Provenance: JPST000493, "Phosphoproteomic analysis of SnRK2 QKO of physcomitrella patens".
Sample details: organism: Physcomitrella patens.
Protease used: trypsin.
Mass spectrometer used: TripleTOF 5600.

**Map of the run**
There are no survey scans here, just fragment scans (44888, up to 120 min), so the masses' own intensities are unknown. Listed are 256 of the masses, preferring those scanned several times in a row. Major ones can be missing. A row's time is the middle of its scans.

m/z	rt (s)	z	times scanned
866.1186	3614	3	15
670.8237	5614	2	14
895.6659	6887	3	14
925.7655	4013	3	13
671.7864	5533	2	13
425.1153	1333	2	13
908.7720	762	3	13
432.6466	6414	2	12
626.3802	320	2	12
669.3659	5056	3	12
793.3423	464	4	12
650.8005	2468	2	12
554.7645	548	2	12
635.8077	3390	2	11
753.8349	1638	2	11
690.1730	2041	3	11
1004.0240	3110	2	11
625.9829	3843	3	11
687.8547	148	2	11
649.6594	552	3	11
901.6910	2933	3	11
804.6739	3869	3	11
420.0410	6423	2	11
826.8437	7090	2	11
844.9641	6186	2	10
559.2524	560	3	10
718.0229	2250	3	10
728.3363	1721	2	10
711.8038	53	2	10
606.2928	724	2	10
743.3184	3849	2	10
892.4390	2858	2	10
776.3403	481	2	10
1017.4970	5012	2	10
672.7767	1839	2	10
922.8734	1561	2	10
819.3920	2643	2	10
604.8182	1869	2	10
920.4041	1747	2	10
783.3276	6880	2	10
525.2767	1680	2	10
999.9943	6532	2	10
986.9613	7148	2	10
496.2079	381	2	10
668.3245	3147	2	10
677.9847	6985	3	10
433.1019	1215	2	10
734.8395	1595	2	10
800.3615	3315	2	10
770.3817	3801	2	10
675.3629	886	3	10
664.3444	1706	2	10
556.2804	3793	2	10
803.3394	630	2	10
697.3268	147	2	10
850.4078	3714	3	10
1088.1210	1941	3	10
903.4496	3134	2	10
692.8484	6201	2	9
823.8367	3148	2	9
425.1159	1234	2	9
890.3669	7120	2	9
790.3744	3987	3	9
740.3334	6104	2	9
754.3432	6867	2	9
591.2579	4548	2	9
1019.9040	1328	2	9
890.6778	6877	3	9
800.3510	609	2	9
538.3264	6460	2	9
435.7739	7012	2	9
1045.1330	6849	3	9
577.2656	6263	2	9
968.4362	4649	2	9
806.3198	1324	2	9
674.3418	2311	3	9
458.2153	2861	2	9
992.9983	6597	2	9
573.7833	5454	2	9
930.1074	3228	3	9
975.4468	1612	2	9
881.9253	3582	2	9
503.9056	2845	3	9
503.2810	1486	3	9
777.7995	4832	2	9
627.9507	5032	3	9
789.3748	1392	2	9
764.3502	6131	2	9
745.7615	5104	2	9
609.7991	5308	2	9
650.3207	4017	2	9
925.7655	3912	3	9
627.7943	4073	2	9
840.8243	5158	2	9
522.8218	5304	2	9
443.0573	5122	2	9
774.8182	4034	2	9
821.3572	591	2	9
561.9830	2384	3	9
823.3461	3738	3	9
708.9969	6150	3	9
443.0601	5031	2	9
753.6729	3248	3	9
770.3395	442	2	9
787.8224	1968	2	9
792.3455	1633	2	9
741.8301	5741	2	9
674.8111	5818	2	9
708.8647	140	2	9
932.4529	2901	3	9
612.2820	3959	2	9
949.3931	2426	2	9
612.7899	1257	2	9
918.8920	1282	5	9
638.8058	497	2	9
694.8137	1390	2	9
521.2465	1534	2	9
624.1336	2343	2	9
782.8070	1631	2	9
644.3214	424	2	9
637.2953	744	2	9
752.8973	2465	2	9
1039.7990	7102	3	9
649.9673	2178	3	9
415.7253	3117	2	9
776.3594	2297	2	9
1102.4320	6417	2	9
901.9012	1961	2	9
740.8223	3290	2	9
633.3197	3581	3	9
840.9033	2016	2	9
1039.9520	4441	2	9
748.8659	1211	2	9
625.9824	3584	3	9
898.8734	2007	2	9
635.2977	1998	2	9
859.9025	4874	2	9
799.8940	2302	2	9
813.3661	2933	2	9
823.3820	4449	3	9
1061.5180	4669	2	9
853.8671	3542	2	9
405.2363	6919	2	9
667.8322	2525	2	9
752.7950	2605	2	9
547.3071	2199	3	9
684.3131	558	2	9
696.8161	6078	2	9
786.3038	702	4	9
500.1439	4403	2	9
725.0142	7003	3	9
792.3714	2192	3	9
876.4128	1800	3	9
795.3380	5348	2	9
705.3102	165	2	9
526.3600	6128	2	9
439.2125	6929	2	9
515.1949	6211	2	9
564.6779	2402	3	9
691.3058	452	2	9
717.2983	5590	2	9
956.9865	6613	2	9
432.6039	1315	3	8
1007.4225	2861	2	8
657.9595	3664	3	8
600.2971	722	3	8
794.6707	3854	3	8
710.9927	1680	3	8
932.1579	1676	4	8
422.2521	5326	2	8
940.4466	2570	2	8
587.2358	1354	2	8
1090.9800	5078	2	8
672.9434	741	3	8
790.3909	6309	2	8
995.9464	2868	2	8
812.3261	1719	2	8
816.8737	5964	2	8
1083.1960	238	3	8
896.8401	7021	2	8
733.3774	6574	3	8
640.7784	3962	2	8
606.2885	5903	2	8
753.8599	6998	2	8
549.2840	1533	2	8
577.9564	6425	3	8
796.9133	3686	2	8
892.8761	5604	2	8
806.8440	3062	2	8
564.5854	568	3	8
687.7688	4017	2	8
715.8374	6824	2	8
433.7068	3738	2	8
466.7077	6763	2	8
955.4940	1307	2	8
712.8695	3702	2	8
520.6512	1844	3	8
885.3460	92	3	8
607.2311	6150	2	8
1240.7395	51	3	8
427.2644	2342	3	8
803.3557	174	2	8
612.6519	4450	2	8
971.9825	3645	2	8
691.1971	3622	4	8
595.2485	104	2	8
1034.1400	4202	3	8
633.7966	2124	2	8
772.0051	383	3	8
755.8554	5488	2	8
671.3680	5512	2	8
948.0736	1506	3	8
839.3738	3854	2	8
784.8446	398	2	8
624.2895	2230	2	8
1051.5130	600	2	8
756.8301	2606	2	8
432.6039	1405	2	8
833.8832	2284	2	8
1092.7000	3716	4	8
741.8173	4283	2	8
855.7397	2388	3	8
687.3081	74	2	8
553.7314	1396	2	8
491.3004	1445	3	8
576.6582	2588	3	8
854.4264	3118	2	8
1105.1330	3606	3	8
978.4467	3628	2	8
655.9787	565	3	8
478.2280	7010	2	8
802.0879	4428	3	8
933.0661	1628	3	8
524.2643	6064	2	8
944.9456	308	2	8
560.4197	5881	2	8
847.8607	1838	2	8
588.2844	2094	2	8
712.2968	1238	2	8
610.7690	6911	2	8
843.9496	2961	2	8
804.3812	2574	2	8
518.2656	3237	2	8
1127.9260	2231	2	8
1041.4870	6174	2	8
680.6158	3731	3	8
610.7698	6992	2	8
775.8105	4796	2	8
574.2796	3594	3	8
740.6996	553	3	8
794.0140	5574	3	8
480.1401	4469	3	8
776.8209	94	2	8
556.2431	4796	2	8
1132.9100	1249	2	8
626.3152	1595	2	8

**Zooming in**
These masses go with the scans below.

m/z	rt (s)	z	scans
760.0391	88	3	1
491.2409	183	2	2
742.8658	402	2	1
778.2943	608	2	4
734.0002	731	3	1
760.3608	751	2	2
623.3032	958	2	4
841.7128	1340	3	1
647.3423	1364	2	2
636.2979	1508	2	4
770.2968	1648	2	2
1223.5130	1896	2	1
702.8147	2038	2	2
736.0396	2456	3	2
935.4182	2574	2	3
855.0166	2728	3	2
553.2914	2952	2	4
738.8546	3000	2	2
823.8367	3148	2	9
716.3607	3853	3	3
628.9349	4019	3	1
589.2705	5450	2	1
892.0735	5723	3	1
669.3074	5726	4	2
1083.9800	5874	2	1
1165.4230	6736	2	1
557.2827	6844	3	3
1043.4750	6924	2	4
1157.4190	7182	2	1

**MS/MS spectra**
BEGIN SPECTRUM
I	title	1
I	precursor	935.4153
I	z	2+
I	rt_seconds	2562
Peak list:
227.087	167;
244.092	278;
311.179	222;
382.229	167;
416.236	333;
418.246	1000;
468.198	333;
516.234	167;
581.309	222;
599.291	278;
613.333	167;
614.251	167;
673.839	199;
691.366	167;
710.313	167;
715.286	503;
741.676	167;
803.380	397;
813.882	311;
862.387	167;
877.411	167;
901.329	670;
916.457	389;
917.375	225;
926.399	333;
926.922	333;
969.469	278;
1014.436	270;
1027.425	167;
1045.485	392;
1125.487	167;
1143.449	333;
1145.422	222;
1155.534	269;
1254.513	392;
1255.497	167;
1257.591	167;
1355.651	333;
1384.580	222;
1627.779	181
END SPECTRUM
Suggested sequence: ENLELQELGETGSS(ph)QR (tentative, 50%); alternatively ENLELQELGETGS(ph)SQR (speculative, 30%); alternatively ENLELQELGET(ph)GSSQR (speculative, 5%)
The peaks do not settle the modification site.
Peak assignments for the leading candidate: b(2) = 244.092; y(6) = 715.286; y(8)-H3PO4 = 803.380; y(14)++ = 813.882; y(15)-NH3++ = 862.387; y(8) = 901.329; y(9)-H3PO4 = 916.457; prec-H2O++ = 926.399; y(9) = 1014.436; y(10)-H3PO4 = 1045.485; y(10) = 1143.449; b(10) = 1155.534; y(11)-NH3 = 1254.513

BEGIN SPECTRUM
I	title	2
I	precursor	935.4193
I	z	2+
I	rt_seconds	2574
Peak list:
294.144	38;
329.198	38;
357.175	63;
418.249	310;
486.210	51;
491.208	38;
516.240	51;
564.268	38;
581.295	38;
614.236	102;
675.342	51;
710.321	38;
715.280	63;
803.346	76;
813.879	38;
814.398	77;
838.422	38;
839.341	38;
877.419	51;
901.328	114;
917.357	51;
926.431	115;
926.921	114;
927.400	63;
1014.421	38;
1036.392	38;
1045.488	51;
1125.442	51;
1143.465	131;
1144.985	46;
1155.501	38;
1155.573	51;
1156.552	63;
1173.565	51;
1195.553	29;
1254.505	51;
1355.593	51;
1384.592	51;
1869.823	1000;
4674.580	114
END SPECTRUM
Suggested sequence: ENLELQELGETGSS(ph)QR (tentative, 55%); alternatively ENLELQELGETGS(ph)SQR (tentative, 40%)
The peaks do not settle the modification site.
Peak assignments for the leading candidate: b(3) = 357.175; b(4) = 486.210; b(5)-H2O = 581.295; y(5) = 614.236; y(6) = 715.280; y(14)++ = 813.879; y(8) = 901.328; y(9) = 1014.421; y(10)-H3PO4 = 1045.488; y(10)-H2O = 1125.442; y(10) = 1143.465; b(10) = 1155.573; y(11)-H3PO4 = 1173.565; y(11)-NH3 = 1254.505; y(12) = 1384.592; prec = 1869.823

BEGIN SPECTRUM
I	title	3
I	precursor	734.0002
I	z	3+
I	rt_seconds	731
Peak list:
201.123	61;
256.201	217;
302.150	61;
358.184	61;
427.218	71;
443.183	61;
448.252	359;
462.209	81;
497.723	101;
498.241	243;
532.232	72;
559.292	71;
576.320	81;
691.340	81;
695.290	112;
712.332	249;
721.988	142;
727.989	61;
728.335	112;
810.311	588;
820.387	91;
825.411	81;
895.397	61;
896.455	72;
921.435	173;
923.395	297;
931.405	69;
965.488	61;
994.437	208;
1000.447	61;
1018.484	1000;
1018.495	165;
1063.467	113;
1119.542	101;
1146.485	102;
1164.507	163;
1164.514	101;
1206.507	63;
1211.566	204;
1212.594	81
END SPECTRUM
Suggested sequence: RSNS(ph)AVDIASTPTEDQPGFK (good, 90%); alternatively RS(ph)NSAVDIASTPTEDQPGFK (speculative, 10%)
The peaks do not settle the modification site.
Peak assignments for the leading candidate: internal-PGF = 302.150; b(3) = 358.184; y(4) = 448.252; b(8)++ = 462.209; b(9)++ = 497.723; b(5)-H3PO4 = 498.241; b(10)-H2O++ = 532.232; y(5)-NH3 = 559.292; y(5) = 576.320; y(6) = 691.340; b(6) = 695.290; b(7)-H3PO4 = 712.332; prec-H2O+++ = 727.989; prec-NH3+++ = 728.335; b(7) = 810.311; y(7) = 820.387; b(8)-H3PO4 = 825.411; b(9)-H3PO4 = 896.455; y(8) = 921.435; b(8) = 923.395; b(9) = 994.437; y(9) = 1018.484; b(10)-H2O = 1063.467; y(10) = 1119.542; b(11)-H2O = 1164.507

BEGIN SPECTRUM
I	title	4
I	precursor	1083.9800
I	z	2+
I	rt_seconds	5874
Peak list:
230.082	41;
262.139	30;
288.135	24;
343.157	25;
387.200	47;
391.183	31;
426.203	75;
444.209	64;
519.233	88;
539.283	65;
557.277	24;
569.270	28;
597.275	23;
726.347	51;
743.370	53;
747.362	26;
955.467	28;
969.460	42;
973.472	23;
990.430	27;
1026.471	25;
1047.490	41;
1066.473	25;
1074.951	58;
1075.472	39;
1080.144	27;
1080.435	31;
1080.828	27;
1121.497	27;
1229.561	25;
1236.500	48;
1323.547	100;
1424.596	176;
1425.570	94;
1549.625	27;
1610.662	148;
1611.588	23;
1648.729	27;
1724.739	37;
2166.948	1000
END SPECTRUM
Suggested sequence: DNLTLWTSDMQDEVGAEDK (firm, 99%)
Peak assignments: y(2) = 262.139; internal-WT = 288.135; b(3) = 343.157; y(3) = 391.183; b(4)-H2O = 426.203; b(4) = 444.209; y(5) = 519.233; b(5)-H2O = 539.283; b(6)-NH3 = 726.347; b(6) = 743.370; y(7) = 747.362; y(17)++ = 969.460; y(9) = 990.430; y(18)++ = 1026.471; prec-NH3++ = 1075.472; y(10) = 1121.497; y(11) = 1236.500; y(12) = 1323.547; y(13) = 1424.596; b(13) = 1549.625; y(14) = 1610.662; b(14) = 1648.729; prec = 2166.948

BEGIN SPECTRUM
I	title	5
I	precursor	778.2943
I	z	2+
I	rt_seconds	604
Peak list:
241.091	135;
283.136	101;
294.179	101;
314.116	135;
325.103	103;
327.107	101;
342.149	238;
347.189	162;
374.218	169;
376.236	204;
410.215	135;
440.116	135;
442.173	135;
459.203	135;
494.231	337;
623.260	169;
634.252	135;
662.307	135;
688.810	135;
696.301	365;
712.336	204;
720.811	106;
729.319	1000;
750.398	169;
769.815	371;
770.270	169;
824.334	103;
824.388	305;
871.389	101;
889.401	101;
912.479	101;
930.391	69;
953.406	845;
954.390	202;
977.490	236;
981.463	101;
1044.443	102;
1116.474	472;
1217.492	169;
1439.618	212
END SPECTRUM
Suggested sequence: S(ph)GNTYEQAMM(ox)EAK (good, 90%); alternatively S(ph)GNTYEQAM(ox)MEAK (speculative, 10%)
The peaks do not settle the modification site.
Peak assignments for the leading candidate: b(3)-H3PO4 = 241.091; y(3) = 347.189; b(4) = 440.116; y(4) = 494.231; b(6)-H3PO4 = 634.252; y(6) = 696.301; prec-H3PO4++ = 729.319; y(8)-CH4SO = 889.401; y(8) = 953.406; y(9) = 1116.474

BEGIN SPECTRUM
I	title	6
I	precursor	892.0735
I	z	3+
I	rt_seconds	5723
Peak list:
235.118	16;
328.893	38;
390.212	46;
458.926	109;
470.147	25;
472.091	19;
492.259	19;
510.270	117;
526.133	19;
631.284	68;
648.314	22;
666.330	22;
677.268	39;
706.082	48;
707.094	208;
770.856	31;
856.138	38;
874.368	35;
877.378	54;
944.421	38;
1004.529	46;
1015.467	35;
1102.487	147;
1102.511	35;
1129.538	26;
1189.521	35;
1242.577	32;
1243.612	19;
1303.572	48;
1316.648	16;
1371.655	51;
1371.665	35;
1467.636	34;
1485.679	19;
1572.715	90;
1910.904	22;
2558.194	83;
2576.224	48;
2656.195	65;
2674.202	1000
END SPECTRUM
Suggested sequence: KKEDNAEEANLENSPQLSS(ph)PHEK (good, 90%)
Peak assignments: y(7)-H3PO4++ = 390.212; y(4)-H2O = 492.259; y(4) = 510.270; y(6)-H3PO4 = 666.330; y(5) = 677.268; y(7) = 877.378; b(8) = 944.421; y(9)-H3PO4 = 1004.529; b(9) = 1015.467; y(9) = 1102.487; y(10) = 1189.521; b(11) = 1242.577; y(11) = 1303.572; b(12) = 1371.655; b(13) = 1485.679; b(14) = 1572.715; b(17) = 1910.904; prec = 2674.202

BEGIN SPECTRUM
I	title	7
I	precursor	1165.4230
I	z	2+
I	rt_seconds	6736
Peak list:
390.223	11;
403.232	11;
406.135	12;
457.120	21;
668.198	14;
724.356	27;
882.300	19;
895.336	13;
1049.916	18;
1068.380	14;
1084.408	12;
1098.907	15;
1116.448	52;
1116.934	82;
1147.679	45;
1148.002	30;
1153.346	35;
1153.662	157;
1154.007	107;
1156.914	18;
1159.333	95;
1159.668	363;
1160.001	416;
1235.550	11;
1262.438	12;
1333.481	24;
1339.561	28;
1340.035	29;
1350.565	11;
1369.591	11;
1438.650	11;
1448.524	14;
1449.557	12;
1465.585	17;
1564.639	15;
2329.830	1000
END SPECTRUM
Suggested sequence: IDHERDES(ph)EAADDVEM(ox)EED (good, 90%)
Peak assignments: y(5) = 668.198; y(7) = 882.300; b(18)-H3PO4++ = 1049.916; y(9) = 1068.380; b(18)++ = 1098.907; prec-H3PO4++ = 1116.448; prec-NH3++ = 1156.914; b(11)-H3PO4 = 1235.550; b(11) = 1333.481; b(12)-H3PO4 = 1350.565; b(12) = 1448.524; b(13)-H3PO4 = 1465.585; b(14)-H3PO4 = 1564.639; prec = 2329.830

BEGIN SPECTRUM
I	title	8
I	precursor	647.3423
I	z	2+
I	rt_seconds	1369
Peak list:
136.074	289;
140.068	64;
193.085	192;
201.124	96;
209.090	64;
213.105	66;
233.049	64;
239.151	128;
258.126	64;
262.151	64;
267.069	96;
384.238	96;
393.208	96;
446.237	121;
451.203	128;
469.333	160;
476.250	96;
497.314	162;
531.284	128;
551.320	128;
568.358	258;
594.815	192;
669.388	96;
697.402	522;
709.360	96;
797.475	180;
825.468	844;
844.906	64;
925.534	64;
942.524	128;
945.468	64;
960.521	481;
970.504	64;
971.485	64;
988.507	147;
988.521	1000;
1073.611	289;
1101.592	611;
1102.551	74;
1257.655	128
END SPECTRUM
Suggested sequence: RVQLAEQYLSS (firm, 99%)
Peak assignments: immonium Y = 136.074; y(2) = 193.085; internal-LS = 201.124; b(2)-NH3 = 239.151; b(3) = 384.238; b(4) = 497.314; b(5)-NH3 = 551.320; b(5) = 568.358; b(10)++ = 594.815; b(6) = 697.402; b(7) = 825.468; b(8)-H2O = 970.504; b(8)-NH3 = 971.485; b(8) = 988.521; a(9) = 1073.611; b(9) = 1101.592

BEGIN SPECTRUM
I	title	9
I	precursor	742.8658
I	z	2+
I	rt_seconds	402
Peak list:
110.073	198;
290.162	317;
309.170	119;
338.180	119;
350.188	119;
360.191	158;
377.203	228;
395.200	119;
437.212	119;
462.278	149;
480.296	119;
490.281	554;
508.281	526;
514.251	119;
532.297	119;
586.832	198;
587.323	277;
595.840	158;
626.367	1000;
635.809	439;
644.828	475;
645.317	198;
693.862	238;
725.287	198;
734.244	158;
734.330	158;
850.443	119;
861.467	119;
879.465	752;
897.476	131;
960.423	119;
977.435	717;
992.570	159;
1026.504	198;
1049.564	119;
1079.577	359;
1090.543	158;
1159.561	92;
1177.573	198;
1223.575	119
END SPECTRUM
Suggested sequence: GIHSLPSS(ph)PPLGSR (fair, 75%); alternatively GIHSLPS(ph)SPPLGSR (speculative, 15%)
The peaks do not settle the modification site.
Peak assignments for the leading candidate: immonium H = 110.073; b(3)-H2O = 290.162; internal-IHS = 338.180; b(4) = 395.200; b(5)-H2O = 490.281; b(5) = 508.281; b(6)-H2O = 587.323; y(6) = 626.367; prec-H3PO4++ = 693.862; y(9)-H3PO4 = 879.465; y(9)-NH3 = 960.423; y(9) = 977.435; y(10)-H3PO4 = 992.570; y(11)-H3PO4 = 1079.577; y(10) = 1090.543; y(11)-H2O = 1159.561; y(11) = 1177.573; b(12) = 1223.575

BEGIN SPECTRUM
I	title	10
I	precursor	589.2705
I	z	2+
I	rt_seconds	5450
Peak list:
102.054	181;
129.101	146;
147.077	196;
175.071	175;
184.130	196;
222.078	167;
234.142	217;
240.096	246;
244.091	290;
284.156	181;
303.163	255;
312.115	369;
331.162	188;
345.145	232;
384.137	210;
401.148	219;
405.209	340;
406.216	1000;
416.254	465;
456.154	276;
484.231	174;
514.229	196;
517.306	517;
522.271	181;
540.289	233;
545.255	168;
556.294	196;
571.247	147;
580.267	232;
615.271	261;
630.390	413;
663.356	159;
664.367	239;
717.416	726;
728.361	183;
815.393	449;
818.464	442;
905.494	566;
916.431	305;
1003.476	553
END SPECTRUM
Suggested sequence: SSSTSLTLS(ph)SK (fair, 70%); alternatively SSSTSLTLSS(ph)K (speculative, 30%)
The peaks do not settle the modification site.
Peak assignments for the leading candidate: y(1)-H2O = 129.101; a(2) = 147.077; b(2) = 175.071; y(2) = 234.142; b(3)-H2O = 244.091; y(3)-H3PO4 = 303.163; b(4)-H2O = 345.145; y(3) = 401.148; y(4)-H3PO4 = 416.254; y(4) = 514.229; y(5)-H3PO4 = 517.306; prec-H3PO4++ = 540.289; b(6)-H2O = 545.255; prec-H2O++ = 580.267; y(5) = 615.271; y(6)-H3PO4 = 630.390; y(7)-H3PO4 = 717.416; y(6) = 728.361; y(7) = 815.393; y(8)-H3PO4 = 818.464; y(9)-H3PO4 = 905.494; y(8) = 916.431; y(9) = 1003.476

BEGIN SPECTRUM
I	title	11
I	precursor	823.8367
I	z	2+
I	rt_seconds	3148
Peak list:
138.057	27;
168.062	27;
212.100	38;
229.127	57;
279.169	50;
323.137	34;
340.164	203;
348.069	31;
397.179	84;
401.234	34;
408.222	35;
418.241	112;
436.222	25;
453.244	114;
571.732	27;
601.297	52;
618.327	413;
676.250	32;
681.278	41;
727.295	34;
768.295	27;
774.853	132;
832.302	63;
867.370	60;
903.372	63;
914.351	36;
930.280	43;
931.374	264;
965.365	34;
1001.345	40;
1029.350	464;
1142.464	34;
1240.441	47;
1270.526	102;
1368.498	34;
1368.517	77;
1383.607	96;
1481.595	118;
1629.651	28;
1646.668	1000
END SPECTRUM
Suggested sequence: S(ph)YSNM(ox)HNVPNQLF (tentative, 45%); alternatively SYS(ph)NM(ox)HNVPNQLF (tentative, 45%)
The peaks do not settle the modification site.
Peak assignments for the leading candidate: y(2) = 279.169; internal-PNQ = 340.164; internal-PNQL = 453.244; b(10)-H3PO4++ = 571.732; y(5)-NH3 = 601.297; y(5) = 618.327; b(11)-NH3++ = 676.250; prec-H3PO4++ = 774.853; b(7)-H3PO4 = 832.302; b(7) = 930.280; b(8)-H3PO4 = 931.374; b(8) = 1029.350; b(10)-H3PO4 = 1142.464; b(10) = 1240.441; b(11)-H3PO4 = 1270.526; b(11) = 1368.498; b(12)-H3PO4 = 1383.607; b(12) = 1481.595; prec = 1646.668

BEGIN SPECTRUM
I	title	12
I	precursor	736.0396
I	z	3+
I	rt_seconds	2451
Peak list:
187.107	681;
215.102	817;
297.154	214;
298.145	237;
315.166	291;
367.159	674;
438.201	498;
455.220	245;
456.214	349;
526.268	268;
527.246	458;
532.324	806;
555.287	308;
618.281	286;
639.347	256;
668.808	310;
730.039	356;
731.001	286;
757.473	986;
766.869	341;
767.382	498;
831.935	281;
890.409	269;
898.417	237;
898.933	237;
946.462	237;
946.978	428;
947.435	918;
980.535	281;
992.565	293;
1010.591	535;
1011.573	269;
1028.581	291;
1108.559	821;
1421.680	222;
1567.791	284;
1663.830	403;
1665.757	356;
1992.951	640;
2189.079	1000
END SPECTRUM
Suggested sequence: QSVSAALQNQAPSS(ph)PKPFLR (fair, 80%); alternatively QSVSAALQNQAPS(ph)SPKPFLR (speculative, 10%)
The peaks do not settle the modification site.
Peak assignments for the leading candidate: internal-SV = 187.107; b(3)-H2O = 297.154; b(3)-NH3 = 298.145; b(3) = 315.166; b(5)-H2O = 455.220; b(5)-NH3 = 456.214; b(6)-H2O = 526.268; b(6)-NH3 = 527.246; y(4) = 532.324; b(7)-H2O = 639.347; prec-H2O+++ = 730.039; y(6) = 757.473; y(13)-NH3++ = 766.869; y(14)++ = 831.935; y(17)++ = 946.462; y(9)-H3PO4 = 1010.591; y(9) = 1108.559; y(12) = 1421.680

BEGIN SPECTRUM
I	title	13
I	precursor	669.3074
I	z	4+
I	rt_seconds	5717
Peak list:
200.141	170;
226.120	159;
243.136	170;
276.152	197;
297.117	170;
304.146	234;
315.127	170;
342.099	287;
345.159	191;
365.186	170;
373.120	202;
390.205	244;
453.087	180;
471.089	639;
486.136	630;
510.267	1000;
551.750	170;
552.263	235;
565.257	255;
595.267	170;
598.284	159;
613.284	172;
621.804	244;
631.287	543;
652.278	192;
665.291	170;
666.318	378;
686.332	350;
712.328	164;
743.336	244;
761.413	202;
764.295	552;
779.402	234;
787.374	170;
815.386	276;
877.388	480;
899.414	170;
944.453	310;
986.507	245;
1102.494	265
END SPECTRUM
The same neutral mass as scan 6, at another charge and at about the same time. Shared peaks include scan 6's y(4), y(7) and y(9).
Suggested sequence: KKEDNAEEANLENSPQLSS(ph)PHEK (good, 85%); alternatively something unlisted (speculative, 15%)
Peak assignments: internal-PQ = 226.120; y(2) = 276.152; internal-NAE-H2O = 297.117; internal-NAE = 315.127; y(7)-H3PO4++ = 390.205; y(4) = 510.267; y(9)++ = 551.750; b(10)++ = 565.257; y(10)++ = 595.267; b(5)-NH3 = 598.284; b(11)-NH3++ = 613.284; b(11)++ = 621.804; y(11)++ = 652.278; y(6)-H3PO4 = 666.318; b(12)++ = 686.332; b(13)++ = 743.336; y(6) = 764.295; y(7)-H3PO4 = 779.402; b(7) = 815.386; y(7) = 877.388; b(16)++ = 899.414; y(9) = 1102.494

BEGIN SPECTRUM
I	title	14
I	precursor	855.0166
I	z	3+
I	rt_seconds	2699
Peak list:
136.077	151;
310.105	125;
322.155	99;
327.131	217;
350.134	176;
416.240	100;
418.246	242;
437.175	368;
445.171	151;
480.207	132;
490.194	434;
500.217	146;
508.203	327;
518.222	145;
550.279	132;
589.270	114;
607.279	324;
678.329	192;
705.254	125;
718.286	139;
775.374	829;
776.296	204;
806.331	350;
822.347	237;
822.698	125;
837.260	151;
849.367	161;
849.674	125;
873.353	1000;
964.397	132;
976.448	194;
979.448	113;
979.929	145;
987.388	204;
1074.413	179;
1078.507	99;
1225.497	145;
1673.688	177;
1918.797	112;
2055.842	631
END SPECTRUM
Suggested sequence: GEYSAPGFTDAEYTSNPAGGS(ph)YNK (good, 90%)
Peak assignments: immonium Y = 136.077; b(3) = 350.134; b(4) = 437.175; a(5) = 480.207; b(5)-H2O = 490.194; b(5) = 508.203; internal-PGFTD = 518.222; y(6)-H3PO4 = 607.279; y(7)-H3PO4 = 678.329; y(6) = 705.254; y(8)-H3PO4 = 775.374; y(7) = 776.296; prec-H3PO4+++ = 822.347; y(8) = 873.353; y(10)-H3PO4 = 976.448; y(19)-H3PO4++ = 979.448; y(9) = 987.388; y(10) = 1074.413; b(12) = 1225.497; b(16)-NH3 = 1673.688; y(19) = 2055.842

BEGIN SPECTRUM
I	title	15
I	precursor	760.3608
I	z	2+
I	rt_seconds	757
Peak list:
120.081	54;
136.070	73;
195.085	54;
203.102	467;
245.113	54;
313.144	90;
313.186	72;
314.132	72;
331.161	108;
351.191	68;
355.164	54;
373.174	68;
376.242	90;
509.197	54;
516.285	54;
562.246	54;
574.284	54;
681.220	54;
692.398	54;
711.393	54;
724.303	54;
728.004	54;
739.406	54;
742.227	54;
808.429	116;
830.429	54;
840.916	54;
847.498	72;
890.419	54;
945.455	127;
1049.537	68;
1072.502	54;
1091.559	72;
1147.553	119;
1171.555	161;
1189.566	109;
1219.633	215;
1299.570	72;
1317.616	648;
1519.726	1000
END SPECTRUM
Suggested sequence: DGSLPLRS(ph)PSVQPS (good, 85%); alternatively something unlisted (speculative, 15%)
Peak assignments: y(2) = 203.102; y(3)-NH3 = 314.132; y(3) = 331.161; b(4)-H2O = 355.164; b(4) = 373.174; y(10)++ = 574.284; b(7) = 739.406; b(8)-H3PO4 = 808.429; b(10)-H2O = 1072.502; y(10) = 1147.553; b(11)-H2O = 1171.555; b(11) = 1189.566; b(12)-H3PO4 = 1219.633; b(12) = 1317.616

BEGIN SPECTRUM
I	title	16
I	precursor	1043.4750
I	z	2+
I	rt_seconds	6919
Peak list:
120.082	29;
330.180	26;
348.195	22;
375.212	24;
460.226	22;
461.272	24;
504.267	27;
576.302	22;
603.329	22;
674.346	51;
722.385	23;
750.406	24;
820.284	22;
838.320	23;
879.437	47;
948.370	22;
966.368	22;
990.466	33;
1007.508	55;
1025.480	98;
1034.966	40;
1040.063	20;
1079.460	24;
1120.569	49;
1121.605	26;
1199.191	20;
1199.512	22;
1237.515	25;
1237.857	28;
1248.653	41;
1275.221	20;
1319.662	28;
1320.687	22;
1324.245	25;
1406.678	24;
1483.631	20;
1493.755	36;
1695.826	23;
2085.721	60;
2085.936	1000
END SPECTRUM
Suggested sequence: TSDSSDSSAQIQEFVEDLK (firm, 99%)
Peak assignments: immonium F = 120.082; y(4) = 504.267; y(5) = 603.329; y(6) = 750.406; b(9)-H2O = 820.284; b(9) = 838.320; y(7) = 879.437; b(10)-H2O = 948.370; b(10) = 966.368; y(8)-NH3 = 990.466; y(8) = 1007.508; prec-NH3++ = 1034.966; b(11) = 1079.460; y(9) = 1120.569; y(10) = 1248.653; y(11) = 1319.662; b(14) = 1483.631; y(13) = 1493.755; y(15) = 1695.826

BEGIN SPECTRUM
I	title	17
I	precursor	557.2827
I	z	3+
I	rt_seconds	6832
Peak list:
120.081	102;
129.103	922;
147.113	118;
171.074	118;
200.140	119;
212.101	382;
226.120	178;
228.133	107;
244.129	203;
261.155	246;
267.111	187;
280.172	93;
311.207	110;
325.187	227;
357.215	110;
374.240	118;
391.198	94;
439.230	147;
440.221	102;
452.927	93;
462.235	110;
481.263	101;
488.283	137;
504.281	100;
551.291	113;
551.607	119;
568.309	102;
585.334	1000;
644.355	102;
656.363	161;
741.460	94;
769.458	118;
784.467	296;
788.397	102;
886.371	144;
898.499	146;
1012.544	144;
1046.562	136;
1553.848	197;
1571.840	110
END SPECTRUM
Suggested sequence: NT(ph)SIKFDAKPNINK (tentative, 60%); alternatively NTS(ph)IKFDAKPNINK (tentative, 40%)
The peaks do not settle the modification site.
Peak assignments for the leading candidate: immonium F = 120.081; y(1)-H2O = 129.103; y(1) = 147.113; internal-AK = 200.140; internal-PN = 212.101; internal-NI = 228.133; y(2)-NH3 = 244.129; y(2) = 261.155; internal-PNI = 325.187; y(6)++ = 357.215; y(3) = 374.240; internal-KFD = 391.198; internal-PNIN = 439.230; internal-KFDA = 462.235; y(4) = 488.283; internal-IKFD = 504.281; prec-NH3+++ = 551.607; y(5)-NH3 = 568.309; y(5) = 585.334; b(12)-H3PO4++ = 656.363; y(7) = 784.467; b(7)-H3PO4 = 788.397; b(7) = 886.371; y(9) = 1046.562

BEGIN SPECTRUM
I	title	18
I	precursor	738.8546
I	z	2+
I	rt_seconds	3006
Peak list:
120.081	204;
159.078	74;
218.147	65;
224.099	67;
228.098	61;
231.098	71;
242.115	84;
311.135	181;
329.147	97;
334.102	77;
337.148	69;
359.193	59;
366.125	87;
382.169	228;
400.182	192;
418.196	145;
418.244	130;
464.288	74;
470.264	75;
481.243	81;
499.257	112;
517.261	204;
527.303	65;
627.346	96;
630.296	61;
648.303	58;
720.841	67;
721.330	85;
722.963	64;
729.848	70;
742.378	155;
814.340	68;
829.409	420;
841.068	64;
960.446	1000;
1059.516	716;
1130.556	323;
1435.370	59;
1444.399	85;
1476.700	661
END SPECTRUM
Suggested sequence: SASTAVMSDYFVAK (firm, 99%)
Peak assignments: immonium F = 120.081; b(2) = 159.078; y(2) = 218.147; b(3)-H2O = 228.098; b(4)-H2O = 329.147; internal-STAV = 359.193; b(5)-H2O = 400.182; b(5) = 418.196; y(4) = 464.288; internal-YFVA = 481.243; b(6)-H2O = 499.257; b(6) = 517.261; y(5) = 627.346; b(7)-H2O = 630.296; b(7) = 648.303; prec-H2O++ = 729.848; y(6) = 742.378; y(7) = 829.409; y(8) = 960.446; y(9) = 1059.516; y(10) = 1130.556; prec = 1476.700

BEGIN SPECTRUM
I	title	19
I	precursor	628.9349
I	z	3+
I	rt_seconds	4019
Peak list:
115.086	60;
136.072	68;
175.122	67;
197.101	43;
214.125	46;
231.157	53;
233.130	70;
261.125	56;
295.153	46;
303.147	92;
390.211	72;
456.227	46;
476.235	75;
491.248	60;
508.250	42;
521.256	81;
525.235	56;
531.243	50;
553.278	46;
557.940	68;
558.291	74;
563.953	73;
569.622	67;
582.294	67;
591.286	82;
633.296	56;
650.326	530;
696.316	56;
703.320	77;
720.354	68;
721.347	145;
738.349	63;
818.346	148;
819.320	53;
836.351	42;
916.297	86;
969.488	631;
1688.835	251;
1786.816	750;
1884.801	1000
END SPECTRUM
Suggested sequence: GRS(ph)RS(ph)PDYRPYAGSR (firm, 98%)
Peak assignments: y(1) = 175.122; b(2)-NH3 = 197.101; y(4) = 390.211; y(8)-H2O++ = 476.235; y(5) = 553.278; y(10)-H2O++ = 582.294; y(10)++ = 591.286; y(6)-NH3 = 633.296; y(6) = 650.326; b(7)-H3PO4 = 818.346; y(13)++ = 836.351; b(7) = 916.297; y(8) = 969.488; prec = 1884.801

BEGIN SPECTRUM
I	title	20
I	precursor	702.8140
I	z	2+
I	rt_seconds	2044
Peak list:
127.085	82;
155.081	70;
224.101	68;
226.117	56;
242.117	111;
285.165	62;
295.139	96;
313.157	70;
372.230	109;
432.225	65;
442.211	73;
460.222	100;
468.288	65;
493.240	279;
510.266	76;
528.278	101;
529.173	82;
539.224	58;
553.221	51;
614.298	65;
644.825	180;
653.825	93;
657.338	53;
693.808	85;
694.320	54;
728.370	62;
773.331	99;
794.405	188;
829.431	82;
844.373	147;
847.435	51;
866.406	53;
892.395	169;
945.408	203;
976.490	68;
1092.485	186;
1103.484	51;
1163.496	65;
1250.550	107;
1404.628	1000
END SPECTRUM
Suggested sequence: GPSAFTAFSS(ph)PQK (firm, 98%)
Peak assignments: a(2) = 127.085; b(2) = 155.081; b(3)-H2O = 224.101; b(3) = 242.117; b(4)-H2O = 295.139; b(4) = 313.157; y(3) = 372.230; a(5) = 432.225; b(5)-H2O = 442.211; b(5) = 460.222; y(5)-H3PO4 = 528.278; y(4) = 539.224; b(7)-H2O = 614.298; prec-H3PO4++ = 653.825; prec-H2O++ = 693.808; y(6) = 773.331; y(7) = 844.373; y(8)-H3PO4 = 847.435; b(9) = 866.406; y(8) = 945.408; y(9) = 1092.485; y(10) = 1163.496; y(11) = 1250.550; prec = 1404.628

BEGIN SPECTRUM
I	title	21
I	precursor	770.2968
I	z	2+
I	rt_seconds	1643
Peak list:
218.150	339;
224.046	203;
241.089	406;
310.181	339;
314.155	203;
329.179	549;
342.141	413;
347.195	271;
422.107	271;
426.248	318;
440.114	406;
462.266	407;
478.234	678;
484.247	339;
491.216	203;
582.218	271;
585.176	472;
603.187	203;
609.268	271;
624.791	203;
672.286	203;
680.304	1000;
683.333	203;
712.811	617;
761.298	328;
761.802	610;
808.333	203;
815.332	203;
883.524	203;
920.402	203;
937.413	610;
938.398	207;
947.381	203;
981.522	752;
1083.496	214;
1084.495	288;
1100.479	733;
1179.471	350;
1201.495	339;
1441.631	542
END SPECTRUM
Compared with scan 5, the neutral mass is about 16.00 Da lighter. Shared peaks include that scan's b(4) and y(3). Shifted by that mass: scan 5's y(4) to 478.234, y(6) to 680.304, y(8) to 937.413, y(9) to 1100.479.
Suggested sequence: S(ph)GNTYEQAMMEAK (firm, 98%)
Peak assignments: y(2) = 218.150; b(3)-H3PO4 = 241.089; y(3)-H2O = 329.179; b(4)-H3PO4 = 342.141; y(3) = 347.195; b(4)-H2O = 422.107; b(4) = 440.114; y(4) = 478.234; b(5)-H2O = 585.176; b(5) = 603.187; y(5) = 609.268; y(6) = 680.304; prec-H2O++ = 761.298; y(8)-NH3 = 920.402; y(8) = 937.413; y(9) = 1100.479

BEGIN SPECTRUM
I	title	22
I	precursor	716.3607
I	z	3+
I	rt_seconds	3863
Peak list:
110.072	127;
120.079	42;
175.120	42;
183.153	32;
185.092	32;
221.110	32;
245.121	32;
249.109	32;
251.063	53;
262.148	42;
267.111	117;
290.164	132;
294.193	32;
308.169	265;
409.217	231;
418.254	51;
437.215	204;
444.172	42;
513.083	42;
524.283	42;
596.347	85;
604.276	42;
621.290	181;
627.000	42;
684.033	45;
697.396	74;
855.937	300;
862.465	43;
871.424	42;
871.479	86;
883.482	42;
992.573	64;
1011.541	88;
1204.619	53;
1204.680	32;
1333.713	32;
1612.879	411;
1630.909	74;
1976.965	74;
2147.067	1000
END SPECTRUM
Suggested sequence: GLHEPLLGSSLVRS(ph)PDFSR (fair, 70%); alternatively GLHEPLLGSS(ph)LVRSPDFSR (speculative, 10%); alternatively GLHEPLLGS(ph)SLVRSPDFSR (speculative, 5%)
The peaks do not settle the modification site.
Peak assignments for the leading candidate: immonium H = 110.072; immonium F = 120.079; y(1) = 175.120; y(2)-NH3 = 245.121; y(2) = 262.148; b(3)-H2O = 290.164; b(3) = 308.169; y(3) = 409.217; b(4) = 437.215; y(5)-NH3 = 604.276; y(5) = 621.290; y(15)++ = 855.937; y(16)-H3PO4++ = 871.479; y(15)-H3PO4 = 1612.879; y(17) = 1976.965; prec = 2147.067

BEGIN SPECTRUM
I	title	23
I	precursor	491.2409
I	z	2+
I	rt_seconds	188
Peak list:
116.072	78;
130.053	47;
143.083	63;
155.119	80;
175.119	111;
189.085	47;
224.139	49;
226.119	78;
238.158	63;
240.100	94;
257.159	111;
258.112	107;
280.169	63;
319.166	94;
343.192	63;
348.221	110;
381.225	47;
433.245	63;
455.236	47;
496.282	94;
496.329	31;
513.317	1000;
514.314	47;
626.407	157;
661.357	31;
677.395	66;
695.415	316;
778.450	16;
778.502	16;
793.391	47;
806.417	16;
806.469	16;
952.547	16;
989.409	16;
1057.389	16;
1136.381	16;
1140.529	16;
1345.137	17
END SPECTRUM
Suggested sequence: STS(ph)LPQLR (firm, 98%)
Peak assignments: y(1) = 175.119; b(2) = 189.085; internal-PQ = 226.119; y(4)++ = 257.159; b(3)-H3PO4 = 258.112; y(4)-NH3 = 496.282; y(4) = 513.317; y(5) = 626.407; y(6)-H3PO4 = 695.415; y(6) = 793.391

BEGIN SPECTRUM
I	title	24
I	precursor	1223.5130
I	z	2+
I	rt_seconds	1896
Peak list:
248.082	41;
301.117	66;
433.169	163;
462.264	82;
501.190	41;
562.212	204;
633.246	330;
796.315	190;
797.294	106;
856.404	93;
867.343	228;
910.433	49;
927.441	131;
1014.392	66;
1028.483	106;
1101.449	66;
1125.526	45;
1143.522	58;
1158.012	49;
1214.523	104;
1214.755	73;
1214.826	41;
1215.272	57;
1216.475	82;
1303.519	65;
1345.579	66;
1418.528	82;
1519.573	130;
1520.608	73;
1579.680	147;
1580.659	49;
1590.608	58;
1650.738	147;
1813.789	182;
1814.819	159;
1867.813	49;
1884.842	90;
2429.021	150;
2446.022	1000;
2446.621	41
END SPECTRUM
Suggested sequence: LQAVDSNQATDSDSFAYAEGQDN (firm, 99%)
Peak assignments: y(4) = 433.169; y(5) = 562.212; y(6) = 633.246; y(7) = 796.315; b(8) = 856.404; y(8) = 867.343; b(9)-NH3 = 910.433; b(9) = 927.441; b(10) = 1028.483; y(10) = 1101.449; b(11)-H2O = 1125.526; b(11) = 1143.522; prec-H2O++ = 1214.523; y(11) = 1216.475; y(12) = 1303.519; b(13) = 1345.579; y(13) = 1418.528; y(14) = 1519.573; b(15) = 1579.680; y(15) = 1590.608; b(16) = 1650.738; b(17) = 1813.789; b(18)-NH3 = 1867.813; b(18) = 1884.842; prec = 2446.022

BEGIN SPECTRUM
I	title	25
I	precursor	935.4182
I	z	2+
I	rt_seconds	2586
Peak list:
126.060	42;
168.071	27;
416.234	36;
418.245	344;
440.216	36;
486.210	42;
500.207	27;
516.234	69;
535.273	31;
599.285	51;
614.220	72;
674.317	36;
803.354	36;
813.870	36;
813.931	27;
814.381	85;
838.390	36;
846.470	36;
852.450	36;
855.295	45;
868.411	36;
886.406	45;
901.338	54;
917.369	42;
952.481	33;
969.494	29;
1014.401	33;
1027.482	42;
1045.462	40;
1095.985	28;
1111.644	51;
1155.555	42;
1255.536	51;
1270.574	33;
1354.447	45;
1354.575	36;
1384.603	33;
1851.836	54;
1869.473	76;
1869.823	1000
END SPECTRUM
Suggested sequence: ENLELQELGETGSS(ph)QR (tentative, 55%); alternatively ENLELQELGETGS(ph)SQR (speculative, 30%); alternatively something unlisted (speculative, 15%)
The peaks do not settle the modification site.
Peak assignments for the leading candidate: b(4) = 486.210; y(5) = 614.220; y(8)-H3PO4 = 803.354; y(14)++ = 813.870; b(7)-H2O = 838.390; y(8) = 901.338; b(8)-NH3 = 952.481; b(8) = 969.494; b(10) = 1155.555; y(12) = 1384.603; prec = 1869.823

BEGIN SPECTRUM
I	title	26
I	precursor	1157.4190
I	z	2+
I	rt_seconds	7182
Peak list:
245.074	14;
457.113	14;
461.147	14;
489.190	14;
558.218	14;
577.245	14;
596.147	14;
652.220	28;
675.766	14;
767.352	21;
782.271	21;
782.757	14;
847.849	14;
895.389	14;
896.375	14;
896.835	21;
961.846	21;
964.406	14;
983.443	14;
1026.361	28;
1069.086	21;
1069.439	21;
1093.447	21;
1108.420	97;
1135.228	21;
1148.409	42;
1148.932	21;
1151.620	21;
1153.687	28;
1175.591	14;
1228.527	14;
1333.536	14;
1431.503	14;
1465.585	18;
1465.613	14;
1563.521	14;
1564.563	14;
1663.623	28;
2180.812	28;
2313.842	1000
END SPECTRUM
Suggested sequence: IDHERDES(ph)EAADDVEMEED (good, 90%)
Peak assignments: y(2)-H2O = 245.074; y(5) = 652.220; b(12)-H3PO4++ = 675.766; b(13)++ = 782.271; b(7) = 895.389; b(16)++ = 961.846; b(8)-H3PO4 = 964.406; b(17)++ = 1026.361; b(9)-H3PO4 = 1093.447; prec-H3PO4++ = 1108.420; prec-H2O++ = 1148.409; b(12)-NH3 = 1431.503; b(13)-H3PO4 = 1465.585; b(13) = 1563.521; b(18) = 2180.812

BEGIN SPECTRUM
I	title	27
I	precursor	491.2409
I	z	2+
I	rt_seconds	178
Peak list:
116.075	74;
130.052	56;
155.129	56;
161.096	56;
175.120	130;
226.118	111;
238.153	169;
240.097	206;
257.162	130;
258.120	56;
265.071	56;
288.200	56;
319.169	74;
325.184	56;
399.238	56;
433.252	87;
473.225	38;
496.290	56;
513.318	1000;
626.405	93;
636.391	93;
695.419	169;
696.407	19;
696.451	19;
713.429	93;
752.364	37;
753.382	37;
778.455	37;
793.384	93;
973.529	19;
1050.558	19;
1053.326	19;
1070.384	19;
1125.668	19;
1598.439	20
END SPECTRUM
The same precursor as scan 23 and at about the same time. A modification may sit on another residue here, which would move the fragments between the two sites. Shared peaks include that scan's y(1), y(4), y(4)++ and y(5).
Suggested sequence: S(ph)TSLPQLR (tentative, 60%); alternatively ST(ph)SLPQLR (speculative, 30%); alternatively STS(ph)LPQLR (speculative, 10%)
The peaks do not settle the modification site.
Peak assignments for the leading candidate: y(1) = 175.120; internal-PQ = 226.118; y(4)++ = 257.162; y(2) = 288.200; y(3)-NH3 = 399.238; y(4)-NH3 = 496.290; y(4) = 513.318; y(5) = 626.405; y(6)-H2O = 695.419; y(6)-NH3 = 696.407; y(6) = 713.429

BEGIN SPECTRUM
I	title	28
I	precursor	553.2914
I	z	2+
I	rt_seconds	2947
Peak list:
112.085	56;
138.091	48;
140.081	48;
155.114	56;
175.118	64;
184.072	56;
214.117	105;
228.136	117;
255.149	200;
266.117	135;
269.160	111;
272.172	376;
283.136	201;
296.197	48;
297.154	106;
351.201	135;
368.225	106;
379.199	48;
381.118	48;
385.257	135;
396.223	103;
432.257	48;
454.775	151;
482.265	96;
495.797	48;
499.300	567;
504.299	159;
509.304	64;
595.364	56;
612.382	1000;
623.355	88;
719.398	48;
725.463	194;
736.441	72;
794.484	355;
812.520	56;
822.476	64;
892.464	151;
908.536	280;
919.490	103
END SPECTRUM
Suggested sequence: VNS(ph)ILNLPR (good, 95%)
Peak assignments: immonium R-NH3 = 112.085; y(1) = 175.118; b(2) = 214.117; internal-LN = 228.136; y(2)-NH3 = 255.149; y(2) = 272.172; b(3)-H3PO4 = 283.136; y(3)-NH3 = 368.225; b(3) = 381.118; y(3) = 385.257; b(4)-H3PO4 = 396.223; y(8)-H3PO4++ = 454.775; y(4)-NH3 = 482.265; y(4) = 499.300; prec-H3PO4++ = 504.299; b(5)-H3PO4 = 509.304; y(5)-NH3 = 595.364; y(5) = 612.382; b(6)-H3PO4 = 623.355; y(6) = 725.463; b(7)-H3PO4 = 736.441; y(7)-H3PO4 = 794.484; y(7) = 892.464; y(8)-H3PO4 = 908.536

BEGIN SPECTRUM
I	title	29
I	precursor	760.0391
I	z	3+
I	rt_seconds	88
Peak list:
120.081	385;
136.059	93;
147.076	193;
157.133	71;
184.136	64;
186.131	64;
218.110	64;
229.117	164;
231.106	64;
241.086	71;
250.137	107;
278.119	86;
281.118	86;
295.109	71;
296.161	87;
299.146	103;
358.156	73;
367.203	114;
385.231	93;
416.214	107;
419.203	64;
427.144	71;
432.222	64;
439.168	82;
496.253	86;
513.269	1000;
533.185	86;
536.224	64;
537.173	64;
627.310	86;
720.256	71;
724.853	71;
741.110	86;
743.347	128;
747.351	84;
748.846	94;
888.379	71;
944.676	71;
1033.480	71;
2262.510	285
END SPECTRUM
Suggested sequence: no confident match

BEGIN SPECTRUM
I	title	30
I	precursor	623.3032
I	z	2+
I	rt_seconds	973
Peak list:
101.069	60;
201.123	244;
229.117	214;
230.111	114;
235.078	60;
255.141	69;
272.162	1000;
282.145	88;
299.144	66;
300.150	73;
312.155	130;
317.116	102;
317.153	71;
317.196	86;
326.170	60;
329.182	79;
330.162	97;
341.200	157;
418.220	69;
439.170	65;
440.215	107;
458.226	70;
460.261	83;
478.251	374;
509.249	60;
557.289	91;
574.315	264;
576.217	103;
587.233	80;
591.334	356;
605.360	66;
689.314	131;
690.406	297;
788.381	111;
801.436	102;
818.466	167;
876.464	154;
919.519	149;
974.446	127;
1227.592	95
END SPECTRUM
Suggested sequence: DLTQVLHS(ph)PR (firm, 99%)
Peak assignments: immonium Q = 101.069; a(2) = 201.123; b(2) = 229.117; internal-TQ = 230.111; y(2)-NH3 = 255.141; b(3)-H2O = 312.155; internal-TQV = 329.182; b(3) = 330.162; y(3) = 439.170; b(4)-H2O = 440.215; b(4) = 458.226; y(8)-H3PO4++ = 460.261; y(4)-H3PO4 = 478.251; y(8)++ = 509.249; b(5) = 557.289; prec-H3PO4++ = 574.315; y(5)-H3PO4 = 591.334; y(5) = 689.314; y(6)-H3PO4 = 690.406; y(6) = 788.381; y(7)-H3PO4 = 818.466; b(8)-H3PO4 = 876.464; y(8)-H3PO4 = 919.519; b(8) = 974.446

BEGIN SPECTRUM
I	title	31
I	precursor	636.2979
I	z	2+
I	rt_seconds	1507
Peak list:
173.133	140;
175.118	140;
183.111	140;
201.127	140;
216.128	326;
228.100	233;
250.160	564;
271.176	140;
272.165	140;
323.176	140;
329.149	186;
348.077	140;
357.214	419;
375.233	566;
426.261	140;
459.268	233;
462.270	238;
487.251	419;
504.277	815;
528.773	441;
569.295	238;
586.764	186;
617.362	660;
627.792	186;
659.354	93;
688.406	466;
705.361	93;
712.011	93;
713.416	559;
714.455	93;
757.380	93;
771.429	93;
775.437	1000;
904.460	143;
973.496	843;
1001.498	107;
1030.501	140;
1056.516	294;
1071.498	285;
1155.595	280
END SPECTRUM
Suggested sequence: VTS(ph)ESALESLR (firm, 98%)
Peak assignments: y(1) = 175.118; b(2)-H2O = 183.111; b(2) = 201.127; y(2)-NH3 = 271.176; y(3) = 375.233; y(4)-NH3 = 487.251; y(4) = 504.277; y(10)++ = 586.764; y(5) = 617.362; prec-NH3++ = 627.792; y(6) = 688.406; y(7) = 775.437; y(8) = 904.460; y(9)-H3PO4 = 973.496

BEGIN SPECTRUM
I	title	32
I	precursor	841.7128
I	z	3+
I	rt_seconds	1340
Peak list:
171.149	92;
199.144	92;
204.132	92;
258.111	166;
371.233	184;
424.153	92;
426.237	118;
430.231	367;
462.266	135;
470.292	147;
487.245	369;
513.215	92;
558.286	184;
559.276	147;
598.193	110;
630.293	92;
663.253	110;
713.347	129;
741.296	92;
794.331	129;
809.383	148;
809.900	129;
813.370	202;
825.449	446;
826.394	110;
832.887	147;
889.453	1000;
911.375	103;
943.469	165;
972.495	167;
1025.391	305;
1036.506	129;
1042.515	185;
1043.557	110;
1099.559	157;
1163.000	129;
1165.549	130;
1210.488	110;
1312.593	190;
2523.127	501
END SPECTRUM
Suggested sequence: VVTGLSAEEGVGVDGQNGS(ph)EAGPEGK (firm, 99%)
Peak assignments: a(2) = 171.149; b(2) = 199.144; y(2) = 204.132; y(4) = 430.231; b(5) = 470.292; y(5) = 487.245; y(6) = 558.286; y(13)++ = 663.253; y(15)++ = 741.296; y(9)-H3PO4 = 813.370; b(10) = 943.469; y(10) = 1025.391; b(12) = 1099.559; y(24)++ = 1163.000; y(12) = 1210.488; prec = 2523.127

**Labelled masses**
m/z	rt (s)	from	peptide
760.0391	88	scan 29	unlabelled
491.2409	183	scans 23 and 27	STS(ph)LPQLR
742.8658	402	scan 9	GIHSLPSS(ph)PPLGSR (site uncertain)
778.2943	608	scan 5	S(ph)GNTYEQAMM(ox)EAK (site uncertain)
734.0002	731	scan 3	RSNS(ph)AVDIASTPTEDQPGFK (site uncertain)
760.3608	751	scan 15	DGSLPLRS(ph)PSVQPS
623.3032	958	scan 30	DLTQVLHS(ph)PR
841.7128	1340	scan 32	VVTGLSAEEGVGVDGQNGS(ph)EAGPEGK
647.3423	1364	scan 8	RVQLAEQYLSS
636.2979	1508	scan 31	VTS(ph)ESALESLR
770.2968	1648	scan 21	S(ph)GNTYEQAMMEAK
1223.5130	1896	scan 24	LQAVDSNQATDSDSFAYAEGQDN
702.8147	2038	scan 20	GPSAFTAFSS(ph)PQK
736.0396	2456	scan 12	QSVSAALQNQAPSS(ph)PKPFLR (site uncertain)
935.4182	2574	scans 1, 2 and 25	ENLELQELGETGSS(ph)QR (site uncertain)
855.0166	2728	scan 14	GEYSAPGFTDAEYTSNPAGGS(ph)YNK
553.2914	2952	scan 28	VNS(ph)ILNLPR
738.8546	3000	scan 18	SASTAVMSDYFVAK
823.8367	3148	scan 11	S(ph)YSNM(ox)HNVPNQLF (site uncertain)
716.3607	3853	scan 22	GLHEPLLGSSLVRS(ph)PDFSR (site uncertain)
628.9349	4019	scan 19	GRS(ph)RS(ph)PDYRPYAGSR
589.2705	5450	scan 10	SSSTSLTLS(ph)SK (site uncertain)
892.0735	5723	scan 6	KKEDNAEEANLENSPQLSS(ph)PHEK
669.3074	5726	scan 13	KKEDNAEEANLENSPQLSS(ph)PHEK
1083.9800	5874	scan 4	DNLTLWTSDMQDEVGAEDK
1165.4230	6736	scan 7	IDHERDES(ph)EAADDVEM(ox)EED
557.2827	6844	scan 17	NT(ph)SIKFDAKPNINK (site uncertain)
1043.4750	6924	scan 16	TSDSSDSSAQIQEFVEDLK
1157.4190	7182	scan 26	IDHERDES(ph)EAADDVEMEED